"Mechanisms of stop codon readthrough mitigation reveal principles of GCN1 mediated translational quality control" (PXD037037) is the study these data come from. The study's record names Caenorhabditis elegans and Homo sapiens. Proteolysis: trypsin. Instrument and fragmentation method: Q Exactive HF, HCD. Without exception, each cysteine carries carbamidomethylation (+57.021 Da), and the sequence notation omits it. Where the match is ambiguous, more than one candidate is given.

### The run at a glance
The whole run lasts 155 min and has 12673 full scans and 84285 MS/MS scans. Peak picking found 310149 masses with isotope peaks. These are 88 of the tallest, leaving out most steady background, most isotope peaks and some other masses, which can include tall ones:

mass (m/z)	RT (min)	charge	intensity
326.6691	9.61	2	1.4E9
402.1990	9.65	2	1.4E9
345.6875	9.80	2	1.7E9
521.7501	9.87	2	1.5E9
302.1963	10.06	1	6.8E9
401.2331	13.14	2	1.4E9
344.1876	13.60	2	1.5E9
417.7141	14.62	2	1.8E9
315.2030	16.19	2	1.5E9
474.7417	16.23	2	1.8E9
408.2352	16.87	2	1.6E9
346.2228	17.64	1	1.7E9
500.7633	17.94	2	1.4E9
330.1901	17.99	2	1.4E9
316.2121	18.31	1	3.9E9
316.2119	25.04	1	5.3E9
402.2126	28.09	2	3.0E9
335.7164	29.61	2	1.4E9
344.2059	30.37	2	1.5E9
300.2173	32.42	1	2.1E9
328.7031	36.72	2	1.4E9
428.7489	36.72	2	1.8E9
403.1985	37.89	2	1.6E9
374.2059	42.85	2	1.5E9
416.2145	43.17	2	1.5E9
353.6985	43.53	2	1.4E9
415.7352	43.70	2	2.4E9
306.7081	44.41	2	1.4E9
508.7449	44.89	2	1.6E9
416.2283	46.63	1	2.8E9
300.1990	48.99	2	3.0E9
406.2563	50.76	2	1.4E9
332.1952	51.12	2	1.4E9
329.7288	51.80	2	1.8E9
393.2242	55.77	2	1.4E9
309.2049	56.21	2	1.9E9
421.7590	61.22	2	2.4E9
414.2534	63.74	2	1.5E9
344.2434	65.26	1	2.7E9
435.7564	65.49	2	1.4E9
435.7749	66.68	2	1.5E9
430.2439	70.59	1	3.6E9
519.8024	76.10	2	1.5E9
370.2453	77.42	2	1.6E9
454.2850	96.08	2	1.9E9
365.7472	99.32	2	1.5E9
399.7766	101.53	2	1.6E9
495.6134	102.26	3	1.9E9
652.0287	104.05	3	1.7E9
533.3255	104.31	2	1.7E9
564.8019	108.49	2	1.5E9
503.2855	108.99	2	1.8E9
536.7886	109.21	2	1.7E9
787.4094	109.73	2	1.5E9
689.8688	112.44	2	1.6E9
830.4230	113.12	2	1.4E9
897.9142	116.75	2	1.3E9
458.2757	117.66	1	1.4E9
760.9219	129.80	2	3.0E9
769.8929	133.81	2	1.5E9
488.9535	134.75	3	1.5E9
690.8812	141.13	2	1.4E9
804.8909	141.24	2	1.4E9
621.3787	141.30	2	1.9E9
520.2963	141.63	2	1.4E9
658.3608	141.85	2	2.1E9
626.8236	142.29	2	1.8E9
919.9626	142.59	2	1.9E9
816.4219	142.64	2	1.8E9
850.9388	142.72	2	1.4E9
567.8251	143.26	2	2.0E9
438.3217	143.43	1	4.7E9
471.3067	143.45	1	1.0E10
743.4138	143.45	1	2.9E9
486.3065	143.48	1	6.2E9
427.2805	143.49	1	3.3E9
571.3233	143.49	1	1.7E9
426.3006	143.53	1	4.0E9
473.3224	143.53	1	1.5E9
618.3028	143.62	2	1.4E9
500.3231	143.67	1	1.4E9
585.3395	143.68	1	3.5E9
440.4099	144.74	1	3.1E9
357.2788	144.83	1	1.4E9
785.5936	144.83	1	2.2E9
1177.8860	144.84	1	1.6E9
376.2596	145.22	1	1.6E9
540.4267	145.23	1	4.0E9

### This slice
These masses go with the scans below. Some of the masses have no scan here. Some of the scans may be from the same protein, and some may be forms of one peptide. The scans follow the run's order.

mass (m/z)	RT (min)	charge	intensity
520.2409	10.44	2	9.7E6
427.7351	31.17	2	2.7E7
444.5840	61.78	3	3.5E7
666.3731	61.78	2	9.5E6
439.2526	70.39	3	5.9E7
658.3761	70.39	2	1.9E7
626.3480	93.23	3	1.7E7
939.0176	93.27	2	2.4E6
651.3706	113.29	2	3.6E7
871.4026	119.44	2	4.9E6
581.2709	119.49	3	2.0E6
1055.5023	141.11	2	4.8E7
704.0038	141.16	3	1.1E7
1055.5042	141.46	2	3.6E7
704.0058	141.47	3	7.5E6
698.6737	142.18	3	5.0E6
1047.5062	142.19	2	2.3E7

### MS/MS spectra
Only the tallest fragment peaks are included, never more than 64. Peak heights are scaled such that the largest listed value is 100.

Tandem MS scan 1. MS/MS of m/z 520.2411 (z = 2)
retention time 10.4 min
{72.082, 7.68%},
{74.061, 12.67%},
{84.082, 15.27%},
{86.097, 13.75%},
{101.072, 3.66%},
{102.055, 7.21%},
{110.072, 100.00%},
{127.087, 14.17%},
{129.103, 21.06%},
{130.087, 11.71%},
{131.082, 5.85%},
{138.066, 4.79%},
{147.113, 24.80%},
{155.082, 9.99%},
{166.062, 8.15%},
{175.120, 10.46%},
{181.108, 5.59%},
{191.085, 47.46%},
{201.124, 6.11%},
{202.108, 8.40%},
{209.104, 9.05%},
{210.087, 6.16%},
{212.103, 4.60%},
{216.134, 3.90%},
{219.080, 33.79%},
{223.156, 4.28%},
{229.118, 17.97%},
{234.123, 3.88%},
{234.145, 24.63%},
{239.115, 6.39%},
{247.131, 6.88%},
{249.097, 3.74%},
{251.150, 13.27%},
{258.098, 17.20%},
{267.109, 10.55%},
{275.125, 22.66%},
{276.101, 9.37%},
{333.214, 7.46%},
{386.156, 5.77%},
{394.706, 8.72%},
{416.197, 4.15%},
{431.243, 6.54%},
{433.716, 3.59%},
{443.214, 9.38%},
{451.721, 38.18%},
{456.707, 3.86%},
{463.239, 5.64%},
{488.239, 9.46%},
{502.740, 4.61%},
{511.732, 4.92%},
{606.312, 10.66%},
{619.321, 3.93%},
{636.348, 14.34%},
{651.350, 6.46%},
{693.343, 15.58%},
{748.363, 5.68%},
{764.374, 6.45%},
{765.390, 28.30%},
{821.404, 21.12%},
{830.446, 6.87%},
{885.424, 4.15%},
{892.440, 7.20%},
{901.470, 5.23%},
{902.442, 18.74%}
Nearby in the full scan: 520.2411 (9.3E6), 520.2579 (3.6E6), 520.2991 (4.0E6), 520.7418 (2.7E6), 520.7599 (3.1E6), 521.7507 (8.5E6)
Top candidate: M[Oxidation]AGASGSEVSK [firm, 99%]
From: ATP synthase subunit alpha, mitochondrial (atp-1, Q9XXK1)
Labelled peaks: 147.113 = y1, 234.145 = y2, 333.214 = y3, 606.312 = y6, 693.343 = y7, 764.374 = y8, 821.404 = y9, 892.440 = y10, 219.080 = b2, 276.101 = b3, 129.103 = y1-H2O, 130.087 = y1-NH3, 216.134 = y2-H2O, 155.082 = b2-CH4SO, 212.103 = b3-CH4SO, 191.085 = a2, 488.239 = precursor-CH4SO++, 511.732 = precursor-NH3++, 72.082 = imm(V), 84.082 = imm(K-NH3), 102.055 = imm(E)

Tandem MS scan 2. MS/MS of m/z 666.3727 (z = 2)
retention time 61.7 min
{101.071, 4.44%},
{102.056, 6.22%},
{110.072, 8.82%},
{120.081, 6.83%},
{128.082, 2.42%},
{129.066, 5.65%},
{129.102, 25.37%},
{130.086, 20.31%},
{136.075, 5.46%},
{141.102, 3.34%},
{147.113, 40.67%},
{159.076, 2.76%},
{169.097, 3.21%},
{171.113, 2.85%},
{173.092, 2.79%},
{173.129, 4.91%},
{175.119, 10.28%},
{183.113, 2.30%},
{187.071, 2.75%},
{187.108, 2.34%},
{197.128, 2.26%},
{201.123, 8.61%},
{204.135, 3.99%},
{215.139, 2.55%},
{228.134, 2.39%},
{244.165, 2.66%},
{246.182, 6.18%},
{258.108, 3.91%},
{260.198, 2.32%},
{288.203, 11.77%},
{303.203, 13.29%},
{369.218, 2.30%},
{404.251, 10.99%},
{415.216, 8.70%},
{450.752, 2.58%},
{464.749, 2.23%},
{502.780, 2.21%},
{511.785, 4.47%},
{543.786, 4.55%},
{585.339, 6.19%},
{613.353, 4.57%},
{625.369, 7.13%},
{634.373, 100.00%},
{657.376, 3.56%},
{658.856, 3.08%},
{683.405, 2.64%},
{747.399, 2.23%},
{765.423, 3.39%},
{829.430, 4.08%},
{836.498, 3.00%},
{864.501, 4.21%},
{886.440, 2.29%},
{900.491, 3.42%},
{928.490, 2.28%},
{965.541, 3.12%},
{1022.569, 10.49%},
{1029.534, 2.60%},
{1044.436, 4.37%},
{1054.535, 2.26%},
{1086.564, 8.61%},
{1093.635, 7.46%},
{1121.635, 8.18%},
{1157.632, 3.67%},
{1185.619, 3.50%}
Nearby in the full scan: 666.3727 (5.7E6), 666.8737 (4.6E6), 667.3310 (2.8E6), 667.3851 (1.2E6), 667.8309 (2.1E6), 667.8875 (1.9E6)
Top candidate: LSVREPM[Oxidation]VTGVK [firm, 99%]
From: ATP synthase subunit alpha, mitochondrial (atp-1, Q9XXK1)
Labelled peaks: 147.113 = y1, 246.182 = y2, 303.203 = y3, 404.251 = y4, 747.399 = y7, 201.123 = b2, 585.339 = b5, 829.430 = b7, 415.216 = b7++, 928.490 = b8, 464.749 = b8++, 1029.534 = b9, 1086.564 = b10, 543.786 = b10++, 1185.619 = b11, 129.102 = y1-H2O, 130.086 = y1-NH3, 683.405 = y7-CH4SO, 183.113 = b2-H2O, 765.423 = b7-CH4SO, 965.541 = b9-CH4SO, 1022.569 = b10-CH4SO, 1121.635 = b11-CH4SO, 173.129 = a2, 1157.632 = a11, 634.373 = precursor-CH4SO++, 657.376 = precursor-H2O++, 102.056 = imm(E)

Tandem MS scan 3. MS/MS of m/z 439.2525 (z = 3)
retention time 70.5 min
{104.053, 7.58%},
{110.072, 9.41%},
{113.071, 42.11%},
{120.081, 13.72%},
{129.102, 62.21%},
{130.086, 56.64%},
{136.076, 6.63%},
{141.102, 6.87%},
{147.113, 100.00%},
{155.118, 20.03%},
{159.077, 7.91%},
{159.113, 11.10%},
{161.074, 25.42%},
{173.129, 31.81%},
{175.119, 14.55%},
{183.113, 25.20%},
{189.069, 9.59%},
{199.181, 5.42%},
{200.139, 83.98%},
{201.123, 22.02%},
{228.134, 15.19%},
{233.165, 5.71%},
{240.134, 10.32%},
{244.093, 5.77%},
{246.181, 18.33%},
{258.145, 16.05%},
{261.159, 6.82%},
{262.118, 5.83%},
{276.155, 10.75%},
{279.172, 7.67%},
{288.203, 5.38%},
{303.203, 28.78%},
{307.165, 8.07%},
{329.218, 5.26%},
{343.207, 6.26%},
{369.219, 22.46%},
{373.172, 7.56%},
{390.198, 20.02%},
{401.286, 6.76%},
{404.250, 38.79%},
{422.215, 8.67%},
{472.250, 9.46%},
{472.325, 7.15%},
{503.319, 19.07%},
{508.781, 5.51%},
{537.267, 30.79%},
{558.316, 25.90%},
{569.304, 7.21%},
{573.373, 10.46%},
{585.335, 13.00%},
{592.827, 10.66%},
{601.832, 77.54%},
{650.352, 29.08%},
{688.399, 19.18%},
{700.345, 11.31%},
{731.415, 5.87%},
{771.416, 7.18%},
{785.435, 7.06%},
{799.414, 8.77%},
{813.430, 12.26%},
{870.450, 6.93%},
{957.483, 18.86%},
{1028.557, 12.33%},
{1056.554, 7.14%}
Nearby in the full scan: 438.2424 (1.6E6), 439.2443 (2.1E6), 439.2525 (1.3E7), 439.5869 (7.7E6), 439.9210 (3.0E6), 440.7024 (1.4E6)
Against scan 2, the neutral mass is about 16.00 Da lighter. The peaks in common include that scan's b2, b5, y1, y2, y3 and y4. Shifted by that mass: scan 2's b7 to 813.430, y7 to 731.415.
Top candidate: LSVREPMVTGVK [firm, 99%]
From: ATP synthase subunit alpha, mitochondrial (atp-1, Q9XXK1)
Labelled peaks: 147.113 = y1, 246.181 = y2, 303.203 = y3, 404.250 = y4, 503.319 = y5, 731.415 = y7, 508.781 = y9++, 558.316 = y10++, 601.832 = y11++, 201.123 = b2, 585.335 = b5, 813.430 = b7, 129.102 = y1-H2O, 130.086 = y1-NH3, 422.215 = y8-NH3++, 592.827 = y11-H2O++, 183.113 = b2-H2O, 173.129 = a2, 785.435 = a7, 159.077 = int. TG, 240.134 = int. VTG-H2O, 258.145 = int. VTG, 343.207 = int. SVR, 472.250 = int. SVRE, 104.053 = imm(M)

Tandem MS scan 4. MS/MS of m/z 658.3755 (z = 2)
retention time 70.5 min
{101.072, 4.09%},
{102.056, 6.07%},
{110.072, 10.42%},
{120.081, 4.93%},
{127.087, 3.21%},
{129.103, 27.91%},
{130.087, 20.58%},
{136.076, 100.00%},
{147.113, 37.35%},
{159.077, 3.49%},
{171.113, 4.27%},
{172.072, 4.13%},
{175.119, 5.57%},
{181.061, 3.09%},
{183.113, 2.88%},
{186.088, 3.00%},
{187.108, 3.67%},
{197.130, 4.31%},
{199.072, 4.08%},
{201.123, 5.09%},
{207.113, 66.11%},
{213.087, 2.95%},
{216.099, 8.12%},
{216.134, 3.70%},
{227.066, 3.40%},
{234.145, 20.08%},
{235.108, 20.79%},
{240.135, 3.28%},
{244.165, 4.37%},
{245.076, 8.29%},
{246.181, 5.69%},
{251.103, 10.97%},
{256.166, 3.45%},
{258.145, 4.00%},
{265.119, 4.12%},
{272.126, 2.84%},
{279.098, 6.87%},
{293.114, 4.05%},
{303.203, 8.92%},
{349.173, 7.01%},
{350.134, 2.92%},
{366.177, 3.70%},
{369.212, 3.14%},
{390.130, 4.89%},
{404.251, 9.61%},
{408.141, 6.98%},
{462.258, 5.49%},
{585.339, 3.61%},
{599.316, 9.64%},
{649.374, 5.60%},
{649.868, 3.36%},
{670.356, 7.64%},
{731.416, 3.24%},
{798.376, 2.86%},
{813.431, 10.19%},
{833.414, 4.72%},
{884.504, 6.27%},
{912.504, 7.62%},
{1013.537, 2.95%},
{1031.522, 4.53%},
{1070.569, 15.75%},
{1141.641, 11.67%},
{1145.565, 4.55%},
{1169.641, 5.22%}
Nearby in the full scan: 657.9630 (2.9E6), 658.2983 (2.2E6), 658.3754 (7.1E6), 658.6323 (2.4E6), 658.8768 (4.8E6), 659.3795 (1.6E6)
The same neutral mass as scan 3, at another charge and at about the same time. Recurring here: that scan's b2, b5, b7, y1, y2, y3, y4 and y7.
Top candidate: LSVREPMVTGVK [firm, 99%]
From: ATP synthase subunit alpha, mitochondrial (atp-1, Q9XXK1)
Labelled peaks: 147.113 = y1, 246.181 = y2, 303.203 = y3, 404.251 = y4, 731.416 = y7, 201.123 = b2, 585.339 = b5, 813.431 = b7, 912.504 = b8, 1013.537 = b9, 1070.569 = b10, 1169.641 = b11, 129.103 = y1-H2O, 130.087 = y1-NH3, 183.113 = b2-H2O, 884.504 = a8, 1141.641 = a11, 649.374 = precursor-H2O++, 649.868 = precursor-NH3++, 240.135 = int. VTG-H2O, 258.145 = int. VTG, 102.056 = imm(E)
Further peaks fit a co-eluting peptide: AYEDYANGGPTYAHLDSK [z=3] - 234.145 = y2, 235.108 = b2, 349.173 = y3, 462.258 = y4, 599.316 = y5, 670.356 = y6, 833.414 = y7, 1031.522 = y9, 1145.565 = y11

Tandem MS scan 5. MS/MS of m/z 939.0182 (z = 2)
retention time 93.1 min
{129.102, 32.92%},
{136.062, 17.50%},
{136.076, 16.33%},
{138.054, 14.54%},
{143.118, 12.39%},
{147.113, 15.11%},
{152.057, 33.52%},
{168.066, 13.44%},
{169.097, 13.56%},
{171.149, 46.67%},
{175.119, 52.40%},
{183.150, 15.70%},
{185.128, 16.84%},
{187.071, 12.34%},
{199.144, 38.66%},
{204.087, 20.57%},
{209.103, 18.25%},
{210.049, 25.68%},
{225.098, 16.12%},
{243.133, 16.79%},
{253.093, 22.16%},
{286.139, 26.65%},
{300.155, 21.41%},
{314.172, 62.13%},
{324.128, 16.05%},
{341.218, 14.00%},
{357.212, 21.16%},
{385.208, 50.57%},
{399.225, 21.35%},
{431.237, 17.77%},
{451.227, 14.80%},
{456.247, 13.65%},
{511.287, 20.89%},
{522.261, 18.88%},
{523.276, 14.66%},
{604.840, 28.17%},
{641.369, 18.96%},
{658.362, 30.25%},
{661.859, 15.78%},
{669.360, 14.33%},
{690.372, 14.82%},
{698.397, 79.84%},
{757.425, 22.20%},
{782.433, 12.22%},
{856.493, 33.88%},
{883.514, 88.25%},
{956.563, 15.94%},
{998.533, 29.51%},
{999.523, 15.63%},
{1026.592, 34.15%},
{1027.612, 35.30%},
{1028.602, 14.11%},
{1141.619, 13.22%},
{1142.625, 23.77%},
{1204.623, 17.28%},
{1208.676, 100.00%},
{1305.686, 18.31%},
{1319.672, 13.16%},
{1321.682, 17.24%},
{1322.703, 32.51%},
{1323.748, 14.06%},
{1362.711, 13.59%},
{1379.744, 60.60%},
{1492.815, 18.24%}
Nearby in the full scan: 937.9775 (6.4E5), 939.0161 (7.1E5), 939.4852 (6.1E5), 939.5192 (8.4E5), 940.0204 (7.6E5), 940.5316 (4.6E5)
Top candidate: VVDALGNPIDGKGPIANAR [firm, 99%]
From: ATP synthase subunit alpha, mitochondrial (atp-1, Q9XXK1)
Labelled peaks: 175.119 = y1, 431.237 = y4, 641.369 = y6, 698.397 = y7, 883.514 = y9, 998.533 = y10, 1208.676 = y12, 604.840 = y12++, 1322.703 = y13, 661.859 = y13++, 1379.744 = y14, 690.372 = y14++, 1492.815 = y15, 782.433 = y16++, 199.144 = b2, 314.172 = b3, 385.208 = b4, 669.360 = b7, 1305.686 = y13-NH3, 1362.711 = y14-NH3, 658.362 = b14-H2O++, 171.149 = a2, 357.212 = a4, 185.128 = int. AL, 187.071 = int. DA, 286.139 = int. VDA, 300.155 = int. DAL, 399.225 = int. VDAL, 511.287 = int. PIDGK

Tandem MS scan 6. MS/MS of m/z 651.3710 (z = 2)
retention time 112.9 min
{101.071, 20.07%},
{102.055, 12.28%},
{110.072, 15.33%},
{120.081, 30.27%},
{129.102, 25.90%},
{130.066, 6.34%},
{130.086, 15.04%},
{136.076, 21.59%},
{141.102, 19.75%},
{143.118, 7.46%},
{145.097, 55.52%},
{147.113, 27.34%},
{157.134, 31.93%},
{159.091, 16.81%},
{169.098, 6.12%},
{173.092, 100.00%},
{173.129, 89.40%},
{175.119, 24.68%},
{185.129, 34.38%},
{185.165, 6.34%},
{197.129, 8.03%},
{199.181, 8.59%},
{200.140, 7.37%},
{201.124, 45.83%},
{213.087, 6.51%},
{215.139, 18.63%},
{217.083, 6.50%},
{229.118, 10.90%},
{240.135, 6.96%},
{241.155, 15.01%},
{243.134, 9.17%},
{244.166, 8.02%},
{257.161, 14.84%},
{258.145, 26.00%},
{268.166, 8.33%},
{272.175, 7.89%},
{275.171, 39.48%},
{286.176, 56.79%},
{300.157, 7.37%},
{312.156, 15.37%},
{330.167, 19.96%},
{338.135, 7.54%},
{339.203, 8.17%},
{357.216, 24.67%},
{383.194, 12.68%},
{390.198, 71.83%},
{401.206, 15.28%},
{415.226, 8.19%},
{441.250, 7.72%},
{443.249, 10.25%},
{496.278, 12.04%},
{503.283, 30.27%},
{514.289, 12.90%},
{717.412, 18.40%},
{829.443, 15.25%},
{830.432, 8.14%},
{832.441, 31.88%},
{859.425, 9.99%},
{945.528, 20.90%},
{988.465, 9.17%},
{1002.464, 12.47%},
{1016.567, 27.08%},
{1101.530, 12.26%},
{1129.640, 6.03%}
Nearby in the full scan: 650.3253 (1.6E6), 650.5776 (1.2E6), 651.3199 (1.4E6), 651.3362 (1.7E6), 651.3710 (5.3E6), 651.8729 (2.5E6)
Top candidate: TAIAIDTIIN[Deamidated]QK [firm, 99%]
From: ATP synthase subunit alpha, mitochondrial (atp-1, Q9XXK1)
Labelled peaks: 147.113 = y1, 275.171 = y2, 390.198 = y3, 503.283 = y4, 717.412 = y6, 832.441 = y7, 945.528 = y8, 1016.567 = y9, 1129.640 = y10, 173.092 = b2, 286.176 = b3, 357.216 = b4, 129.102 = y1-H2O, 130.086 = y1-NH3, 257.161 = y2-H2O, 258.145 = y2-NH3, 268.166 = b3-H2O, 339.203 = b4-H2O, 145.097 = a2, 157.134 = int. AI-CO, 185.129 = int. AI, 197.129 = int. TI-H2O, 201.124 = int. ID-CO, 215.139 = int. TI, 217.083 = int. DT, 229.118 = int. ID, 300.157 = int. AID, 312.156 = int. IDT-H2O, 330.167 = int. IDT, 401.206 = int. AIDT, 443.249 = int. IDTI, 101.071 = imm(Q)

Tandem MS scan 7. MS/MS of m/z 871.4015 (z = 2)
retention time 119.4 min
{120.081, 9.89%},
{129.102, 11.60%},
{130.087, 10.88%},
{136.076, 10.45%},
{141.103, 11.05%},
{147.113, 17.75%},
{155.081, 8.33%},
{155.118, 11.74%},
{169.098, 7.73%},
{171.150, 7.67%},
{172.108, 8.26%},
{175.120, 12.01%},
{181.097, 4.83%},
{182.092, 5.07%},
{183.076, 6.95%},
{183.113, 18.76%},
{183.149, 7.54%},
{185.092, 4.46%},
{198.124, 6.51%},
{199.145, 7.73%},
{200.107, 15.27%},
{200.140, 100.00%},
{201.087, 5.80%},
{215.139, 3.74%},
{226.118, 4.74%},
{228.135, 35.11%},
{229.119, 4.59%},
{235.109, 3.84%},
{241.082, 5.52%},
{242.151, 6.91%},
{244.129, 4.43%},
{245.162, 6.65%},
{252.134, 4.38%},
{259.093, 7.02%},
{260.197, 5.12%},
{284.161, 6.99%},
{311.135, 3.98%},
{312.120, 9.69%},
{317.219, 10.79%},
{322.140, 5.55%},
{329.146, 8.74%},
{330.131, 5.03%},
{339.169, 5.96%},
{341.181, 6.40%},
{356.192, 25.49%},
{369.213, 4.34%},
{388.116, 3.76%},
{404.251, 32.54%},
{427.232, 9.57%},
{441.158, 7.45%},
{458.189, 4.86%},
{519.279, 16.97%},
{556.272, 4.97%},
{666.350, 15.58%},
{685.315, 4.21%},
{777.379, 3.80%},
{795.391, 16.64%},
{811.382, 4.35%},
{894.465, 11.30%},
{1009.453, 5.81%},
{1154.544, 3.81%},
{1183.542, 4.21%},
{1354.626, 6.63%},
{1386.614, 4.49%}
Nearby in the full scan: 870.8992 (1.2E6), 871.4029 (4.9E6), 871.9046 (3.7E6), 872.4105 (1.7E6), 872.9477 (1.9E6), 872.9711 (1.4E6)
Top candidate: NIQAEEM[Dioxidation]VEFDSGIK [good, 90%]
From: ATP synthase subunit alpha, mitochondrial (atp-1, Q9XXK1)
Labelled peaks: 147.113 = y1, 260.197 = y2, 317.219 = y3, 404.251 = y4, 519.279 = y5, 666.350 = y6, 795.391 = y7, 894.465 = y8, 1386.614 = y12, 228.135 = b2, 356.192 = b3, 427.232 = b4, 556.272 = b5, 685.315 = b6, 129.102 = y1-H2O, 130.087 = y1-NH3, 777.379 = y7-H2O, 339.169 = b3-NH3, 200.140 = a2, 183.076 = int. AE-H2O, 201.087 = int. AE, 229.119 = int. VE, 241.082 = int. EE-H2O, 242.151 = int. IQ, 259.093 = int. EE, 311.135 = int. QAE-H2O, 312.120 = int. AEE-H2O, 329.146 = int. QAE, 330.131 = int. AEE, 458.189 = int. QAEE, 120.081 = imm(F)

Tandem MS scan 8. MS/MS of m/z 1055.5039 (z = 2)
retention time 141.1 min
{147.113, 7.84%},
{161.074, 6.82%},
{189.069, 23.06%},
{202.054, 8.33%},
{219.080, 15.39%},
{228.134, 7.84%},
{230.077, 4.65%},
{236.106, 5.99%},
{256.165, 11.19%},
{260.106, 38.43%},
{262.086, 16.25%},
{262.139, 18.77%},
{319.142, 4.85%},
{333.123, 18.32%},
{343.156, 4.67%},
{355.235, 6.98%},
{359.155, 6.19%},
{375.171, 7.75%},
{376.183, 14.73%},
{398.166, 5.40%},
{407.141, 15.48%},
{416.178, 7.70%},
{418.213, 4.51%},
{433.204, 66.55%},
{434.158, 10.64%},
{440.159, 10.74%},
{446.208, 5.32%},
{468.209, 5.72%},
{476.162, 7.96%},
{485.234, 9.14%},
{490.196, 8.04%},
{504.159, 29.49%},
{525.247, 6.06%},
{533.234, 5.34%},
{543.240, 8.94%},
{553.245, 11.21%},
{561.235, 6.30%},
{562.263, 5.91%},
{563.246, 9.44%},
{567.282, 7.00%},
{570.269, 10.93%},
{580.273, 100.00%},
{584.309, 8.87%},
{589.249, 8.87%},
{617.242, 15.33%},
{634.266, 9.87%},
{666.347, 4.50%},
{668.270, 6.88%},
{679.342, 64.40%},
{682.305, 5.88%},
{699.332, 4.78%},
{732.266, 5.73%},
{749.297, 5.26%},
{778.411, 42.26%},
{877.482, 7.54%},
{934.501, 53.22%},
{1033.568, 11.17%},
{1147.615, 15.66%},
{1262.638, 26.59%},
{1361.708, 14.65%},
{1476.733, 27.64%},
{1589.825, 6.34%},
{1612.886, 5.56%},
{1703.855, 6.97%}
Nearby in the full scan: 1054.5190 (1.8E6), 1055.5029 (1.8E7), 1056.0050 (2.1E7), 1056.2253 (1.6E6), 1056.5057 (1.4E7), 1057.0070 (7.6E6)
Top candidate: GMAM[Oxidation]NLDVDNVGVVVFGNDK [firm, 99%]
From: ATP synthase subunit alpha, mitochondrial (atp-1, Q9XXK1)
Labelled peaks: 147.113 = y1, 262.139 = y2, 376.183 = y3, 433.204 = y4, 580.273 = y5, 679.342 = y6, 778.411 = y7, 877.482 = y8, 934.501 = y9, 1033.568 = y10, 1147.615 = y11, 1262.638 = y12, 1361.708 = y13, 1476.733 = y14, 1589.825 = y15, 1703.855 = y16, 189.069 = b2, 260.106 = b3, 407.141 = b4, 634.266 = b6, 749.297 = b7, 359.155 = y3-NH3, 416.178 = y4-NH3, 562.263 = y5-H2O, 563.246 = y5-NH3, 504.159 = b5-NH3, 570.269 = b6-CH4SO, 617.242 = b6-NH3, 732.266 = b7-NH3, 161.074 = a2, 219.080 = int. AM[Oxidation], 228.134 = int. NL, 230.077 = int. DN, 256.165 = int. VGV, 262.086 = int. M[Oxidation]N, 319.142 = int. FGN, 333.123 = int. AM[Oxidation]N, 355.235 = int. VGVV, 375.171 = int. M[Oxidation]NL, 446.208 = int. AM[Oxidation]NL, 490.196 = int. M[Oxidation]NLD

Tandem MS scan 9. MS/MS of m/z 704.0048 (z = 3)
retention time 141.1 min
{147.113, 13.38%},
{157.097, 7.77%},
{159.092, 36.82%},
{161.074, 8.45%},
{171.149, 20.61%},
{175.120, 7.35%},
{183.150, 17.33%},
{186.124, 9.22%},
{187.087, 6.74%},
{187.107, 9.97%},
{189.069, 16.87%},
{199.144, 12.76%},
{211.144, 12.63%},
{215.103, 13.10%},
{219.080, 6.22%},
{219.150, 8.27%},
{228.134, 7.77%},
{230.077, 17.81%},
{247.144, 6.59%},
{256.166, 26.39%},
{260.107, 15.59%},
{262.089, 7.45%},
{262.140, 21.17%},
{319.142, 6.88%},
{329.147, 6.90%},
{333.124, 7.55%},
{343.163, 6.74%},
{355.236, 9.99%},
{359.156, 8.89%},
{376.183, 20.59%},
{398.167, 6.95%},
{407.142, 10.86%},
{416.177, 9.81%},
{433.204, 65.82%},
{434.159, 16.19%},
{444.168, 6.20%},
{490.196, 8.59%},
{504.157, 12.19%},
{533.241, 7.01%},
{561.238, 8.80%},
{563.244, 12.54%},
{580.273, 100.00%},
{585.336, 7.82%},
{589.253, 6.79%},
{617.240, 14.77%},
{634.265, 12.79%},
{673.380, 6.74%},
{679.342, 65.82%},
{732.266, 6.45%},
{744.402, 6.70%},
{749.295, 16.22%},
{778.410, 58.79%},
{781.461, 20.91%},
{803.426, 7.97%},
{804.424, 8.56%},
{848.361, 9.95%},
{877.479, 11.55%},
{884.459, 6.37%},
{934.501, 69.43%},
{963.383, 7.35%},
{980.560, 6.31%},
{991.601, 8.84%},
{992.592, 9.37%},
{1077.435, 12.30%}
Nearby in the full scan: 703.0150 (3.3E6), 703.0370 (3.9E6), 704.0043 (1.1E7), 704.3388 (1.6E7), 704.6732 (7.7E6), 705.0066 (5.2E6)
The same neutral mass as scan 8, in a different charge state and at about the same time. Shared peaks include scan 8's y2, y3, y4, y5, y6, y7, y8 and y9.
Top candidate: GMAM[Oxidation]NLDVDNVGVVVFGNDK [firm, 99%]
From: ATP synthase subunit alpha, mitochondrial (atp-1, Q9XXK1)
Labelled peaks: 147.113 = y1, 262.140 = y2, 376.183 = y3, 433.204 = y4, 580.273 = y5, 679.342 = y6, 778.410 = y7, 877.479 = y8, 934.501 = y9, 189.069 = b2, 260.107 = b3, 407.142 = b4, 634.265 = b6, 749.295 = b7, 848.361 = b8, 963.383 = b9, 1077.435 = b10, 359.156 = y3-NH3, 416.177 = y4-NH3, 563.244 = y5-NH3, 504.157 = b5-NH3, 617.240 = b6-NH3, 732.266 = b7-NH3, 161.074 = a2, 157.097 = int. VG, 171.149 = int. VV-CO, 187.107 = int. DV-CO, 199.144 = int. VV, 215.103 = int. DV, 219.080 = int. AM[Oxidation], 219.150 = int. VF-CO, 228.134 = int. NL, 230.077 = int. DN, 247.144 = int. VF, 256.166 = int. VGV, 319.142 = int. FGN, 329.147 = int. VDN, 333.124 = int. AM[Oxidation]N, 343.163 = int. NLD, 355.236 = int. VGVV, 490.196 = int. M[Oxidation]NLD

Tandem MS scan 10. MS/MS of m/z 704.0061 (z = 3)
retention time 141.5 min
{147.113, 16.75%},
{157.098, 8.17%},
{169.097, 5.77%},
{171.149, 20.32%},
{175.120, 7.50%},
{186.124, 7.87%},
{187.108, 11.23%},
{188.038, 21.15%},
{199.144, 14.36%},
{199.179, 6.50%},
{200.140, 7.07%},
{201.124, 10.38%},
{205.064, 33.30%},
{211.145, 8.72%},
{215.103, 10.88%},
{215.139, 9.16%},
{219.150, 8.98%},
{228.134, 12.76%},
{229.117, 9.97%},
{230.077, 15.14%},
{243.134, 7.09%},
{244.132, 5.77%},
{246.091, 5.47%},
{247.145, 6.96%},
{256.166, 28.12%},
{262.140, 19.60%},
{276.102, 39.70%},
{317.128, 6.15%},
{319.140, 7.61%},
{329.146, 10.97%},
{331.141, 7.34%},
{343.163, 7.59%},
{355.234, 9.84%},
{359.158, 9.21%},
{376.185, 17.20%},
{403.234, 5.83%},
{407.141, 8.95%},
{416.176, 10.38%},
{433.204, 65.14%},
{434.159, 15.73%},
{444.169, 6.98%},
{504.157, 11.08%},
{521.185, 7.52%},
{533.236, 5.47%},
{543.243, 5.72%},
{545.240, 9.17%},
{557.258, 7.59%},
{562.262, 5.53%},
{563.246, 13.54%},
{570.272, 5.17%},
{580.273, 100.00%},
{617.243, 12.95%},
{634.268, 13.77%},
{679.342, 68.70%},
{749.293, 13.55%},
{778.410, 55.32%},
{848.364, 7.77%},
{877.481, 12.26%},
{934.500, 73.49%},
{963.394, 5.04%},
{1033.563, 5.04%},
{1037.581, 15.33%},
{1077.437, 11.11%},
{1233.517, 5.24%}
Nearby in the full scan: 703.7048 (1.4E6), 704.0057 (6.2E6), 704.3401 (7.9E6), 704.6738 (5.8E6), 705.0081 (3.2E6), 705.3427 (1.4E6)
The same neutral mass as scan 8, at another charge and at about the same time. A modification may sit on another residue here, which would move the fragments between the two sites. Recurring here: scan 8's y3, y4, y5, y6, y7, y8, y9 and y10.
Top candidate: GM[Oxidation]AMNLDVDNVGVVVFGNDK [firm, 99%]
From: ATP synthase subunit alpha, mitochondrial (atp-1, Q9XXK1)
Labelled peaks: 147.113 = y1, 262.140 = y2, 376.185 = y3, 433.204 = y4, 580.273 = y5, 679.342 = y6, 778.410 = y7, 877.481 = y8, 934.500 = y9, 1033.563 = y10, 205.064 = b2, 276.102 = b3, 407.141 = b4, 521.185 = b5, 634.268 = b6, 749.293 = b7, 848.364 = b8, 963.394 = b9, 1077.437 = b10, 1233.517 = b12, 244.132 = y2-H2O, 359.158 = y3-NH3, 416.176 = y4-NH3, 562.262 = y5-H2O, 563.246 = y5-NH3, 504.157 = b5-NH3, 570.272 = b6-CH4SO, 617.243 = b6-NH3, 157.098 = int. VG, 171.149 = int. VV-CO, 187.108 = int. DV-CO, 199.144 = int. VV, 200.140 = int. NL-CO, 201.124 = int. LD-CO, 215.103 = int. DV, 219.150 = int. VF-CO, 228.134 = int. NL, 229.117 = int. LD, 230.077 = int. DN, 246.091 = int. MN, 247.145 = int. VF, 256.166 = int. VGV, 317.128 = int. AMN, 319.140 = int. FGN, 329.146 = int. VDN, 343.163 = int. NLD, 355.234 = int. VGVV, 403.234 = int. VVFG, 444.169 = int. DVDN

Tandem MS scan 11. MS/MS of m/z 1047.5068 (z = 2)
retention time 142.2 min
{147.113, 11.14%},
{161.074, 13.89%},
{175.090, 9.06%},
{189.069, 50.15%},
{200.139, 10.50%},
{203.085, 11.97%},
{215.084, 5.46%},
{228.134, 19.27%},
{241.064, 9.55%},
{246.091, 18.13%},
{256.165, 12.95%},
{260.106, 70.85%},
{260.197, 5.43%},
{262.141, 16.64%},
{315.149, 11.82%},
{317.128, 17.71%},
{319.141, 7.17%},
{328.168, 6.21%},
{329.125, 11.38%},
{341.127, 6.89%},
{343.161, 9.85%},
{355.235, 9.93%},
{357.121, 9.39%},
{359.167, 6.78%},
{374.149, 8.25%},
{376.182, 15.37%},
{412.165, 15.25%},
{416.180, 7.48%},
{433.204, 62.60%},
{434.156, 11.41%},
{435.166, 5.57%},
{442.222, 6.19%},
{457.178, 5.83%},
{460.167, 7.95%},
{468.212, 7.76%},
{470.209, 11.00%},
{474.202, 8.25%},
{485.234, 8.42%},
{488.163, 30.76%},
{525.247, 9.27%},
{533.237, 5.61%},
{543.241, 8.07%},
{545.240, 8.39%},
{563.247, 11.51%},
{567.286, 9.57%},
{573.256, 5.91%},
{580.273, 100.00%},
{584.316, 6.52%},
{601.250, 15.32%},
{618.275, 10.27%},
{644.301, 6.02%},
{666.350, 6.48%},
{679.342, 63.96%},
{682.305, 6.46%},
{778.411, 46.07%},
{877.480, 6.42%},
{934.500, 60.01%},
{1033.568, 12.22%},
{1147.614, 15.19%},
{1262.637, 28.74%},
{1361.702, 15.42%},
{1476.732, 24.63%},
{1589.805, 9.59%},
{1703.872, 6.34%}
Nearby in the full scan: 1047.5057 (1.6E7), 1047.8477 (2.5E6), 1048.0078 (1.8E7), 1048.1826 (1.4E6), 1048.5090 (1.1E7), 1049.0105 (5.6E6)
Compared with scan 9, this peptide measures about 15.99 Da lighter. Shared peaks include that scan's y2, y3, y4, y5, y6, y7, y8 and y9. Shifted by that mass: that scan's b6 to 618.275.
Top candidate: GMAMNLDVDNVGVVVFGNDK [firm, 99%]
From: ATP synthase subunit alpha, mitochondrial (atp-1, Q9XXK1)
Labelled peaks: 147.113 = y1, 262.141 = y2, 376.182 = y3, 433.204 = y4, 580.273 = y5, 679.342 = y6, 778.411 = y7, 877.480 = y8, 934.500 = y9, 1033.568 = y10, 1147.614 = y11, 1262.637 = y12, 1361.702 = y13, 1476.732 = y14, 1589.805 = y15, 1703.872 = y16, 189.069 = b2, 260.106 = b3, 618.275 = b6, 416.180 = y4-NH3, 563.247 = y5-NH3, 488.163 = b5-NH3, 601.250 = b6-NH3, 161.074 = a2, 175.090 = int. MA-CO, 200.139 = int. NL-CO, 203.085 = int. MA, 228.134 = int. NL, 246.091 = int. MN, 256.165 = int. VGV, 317.128 = int. AMN, 319.141 = int. FGN, 343.161 = int. NLD, 355.235 = int. VGVV, 474.202 = int. MNLD

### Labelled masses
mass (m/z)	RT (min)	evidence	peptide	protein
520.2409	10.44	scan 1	M[Oxidation]AGASGSEVSK	atp-1
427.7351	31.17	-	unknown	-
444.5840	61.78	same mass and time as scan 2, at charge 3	LSVREPM[Oxidation]VTGVK	atp-1
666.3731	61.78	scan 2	LSVREPM[Oxidation]VTGVK	atp-1
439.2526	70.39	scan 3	LSVREPMVTGVK	atp-1
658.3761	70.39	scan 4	LSVREPMVTGVK	atp-1
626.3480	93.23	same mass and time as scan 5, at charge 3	VVDALGNPIDGKGPIANAR	atp-1
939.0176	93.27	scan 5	VVDALGNPIDGKGPIANAR	atp-1
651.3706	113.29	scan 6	TAIAIDTIIN[Deamidated]QK	atp-1
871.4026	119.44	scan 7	NIQAEEM[Dioxidation]VEFDSGIK	atp-1
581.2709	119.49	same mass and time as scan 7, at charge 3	NIQAEEM[Dioxidation]VEFDSGIK	atp-1
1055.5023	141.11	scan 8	GMAM[Oxidation]NLDVDNVGVVVFGNDK	atp-1
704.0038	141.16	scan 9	GMAM[Oxidation]NLDVDNVGVVVFGNDK	atp-1
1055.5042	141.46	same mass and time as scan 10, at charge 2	GM[Oxidation]AMNLDVDNVGVVVFGNDK	atp-1
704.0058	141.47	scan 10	GM[Oxidation]AMNLDVDNVGVVVFGNDK	atp-1
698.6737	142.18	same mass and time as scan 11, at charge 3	GMAMNLDVDNVGVVVFGNDK	atp-1
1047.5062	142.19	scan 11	GMAMNLDVDNVGVVVFGNDK	atp-1

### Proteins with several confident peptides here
- Scans 1, 2, 3, 4, 5, 6, 7, 8, 9, 10 and 11: 6 peptides of ATP synthase subunit alpha, mitochondrial (atp-1, Q9XXK1). These scans cover residues 28-38, 74-108, 135-153, 168-179 and 204-215 of its 538 residues.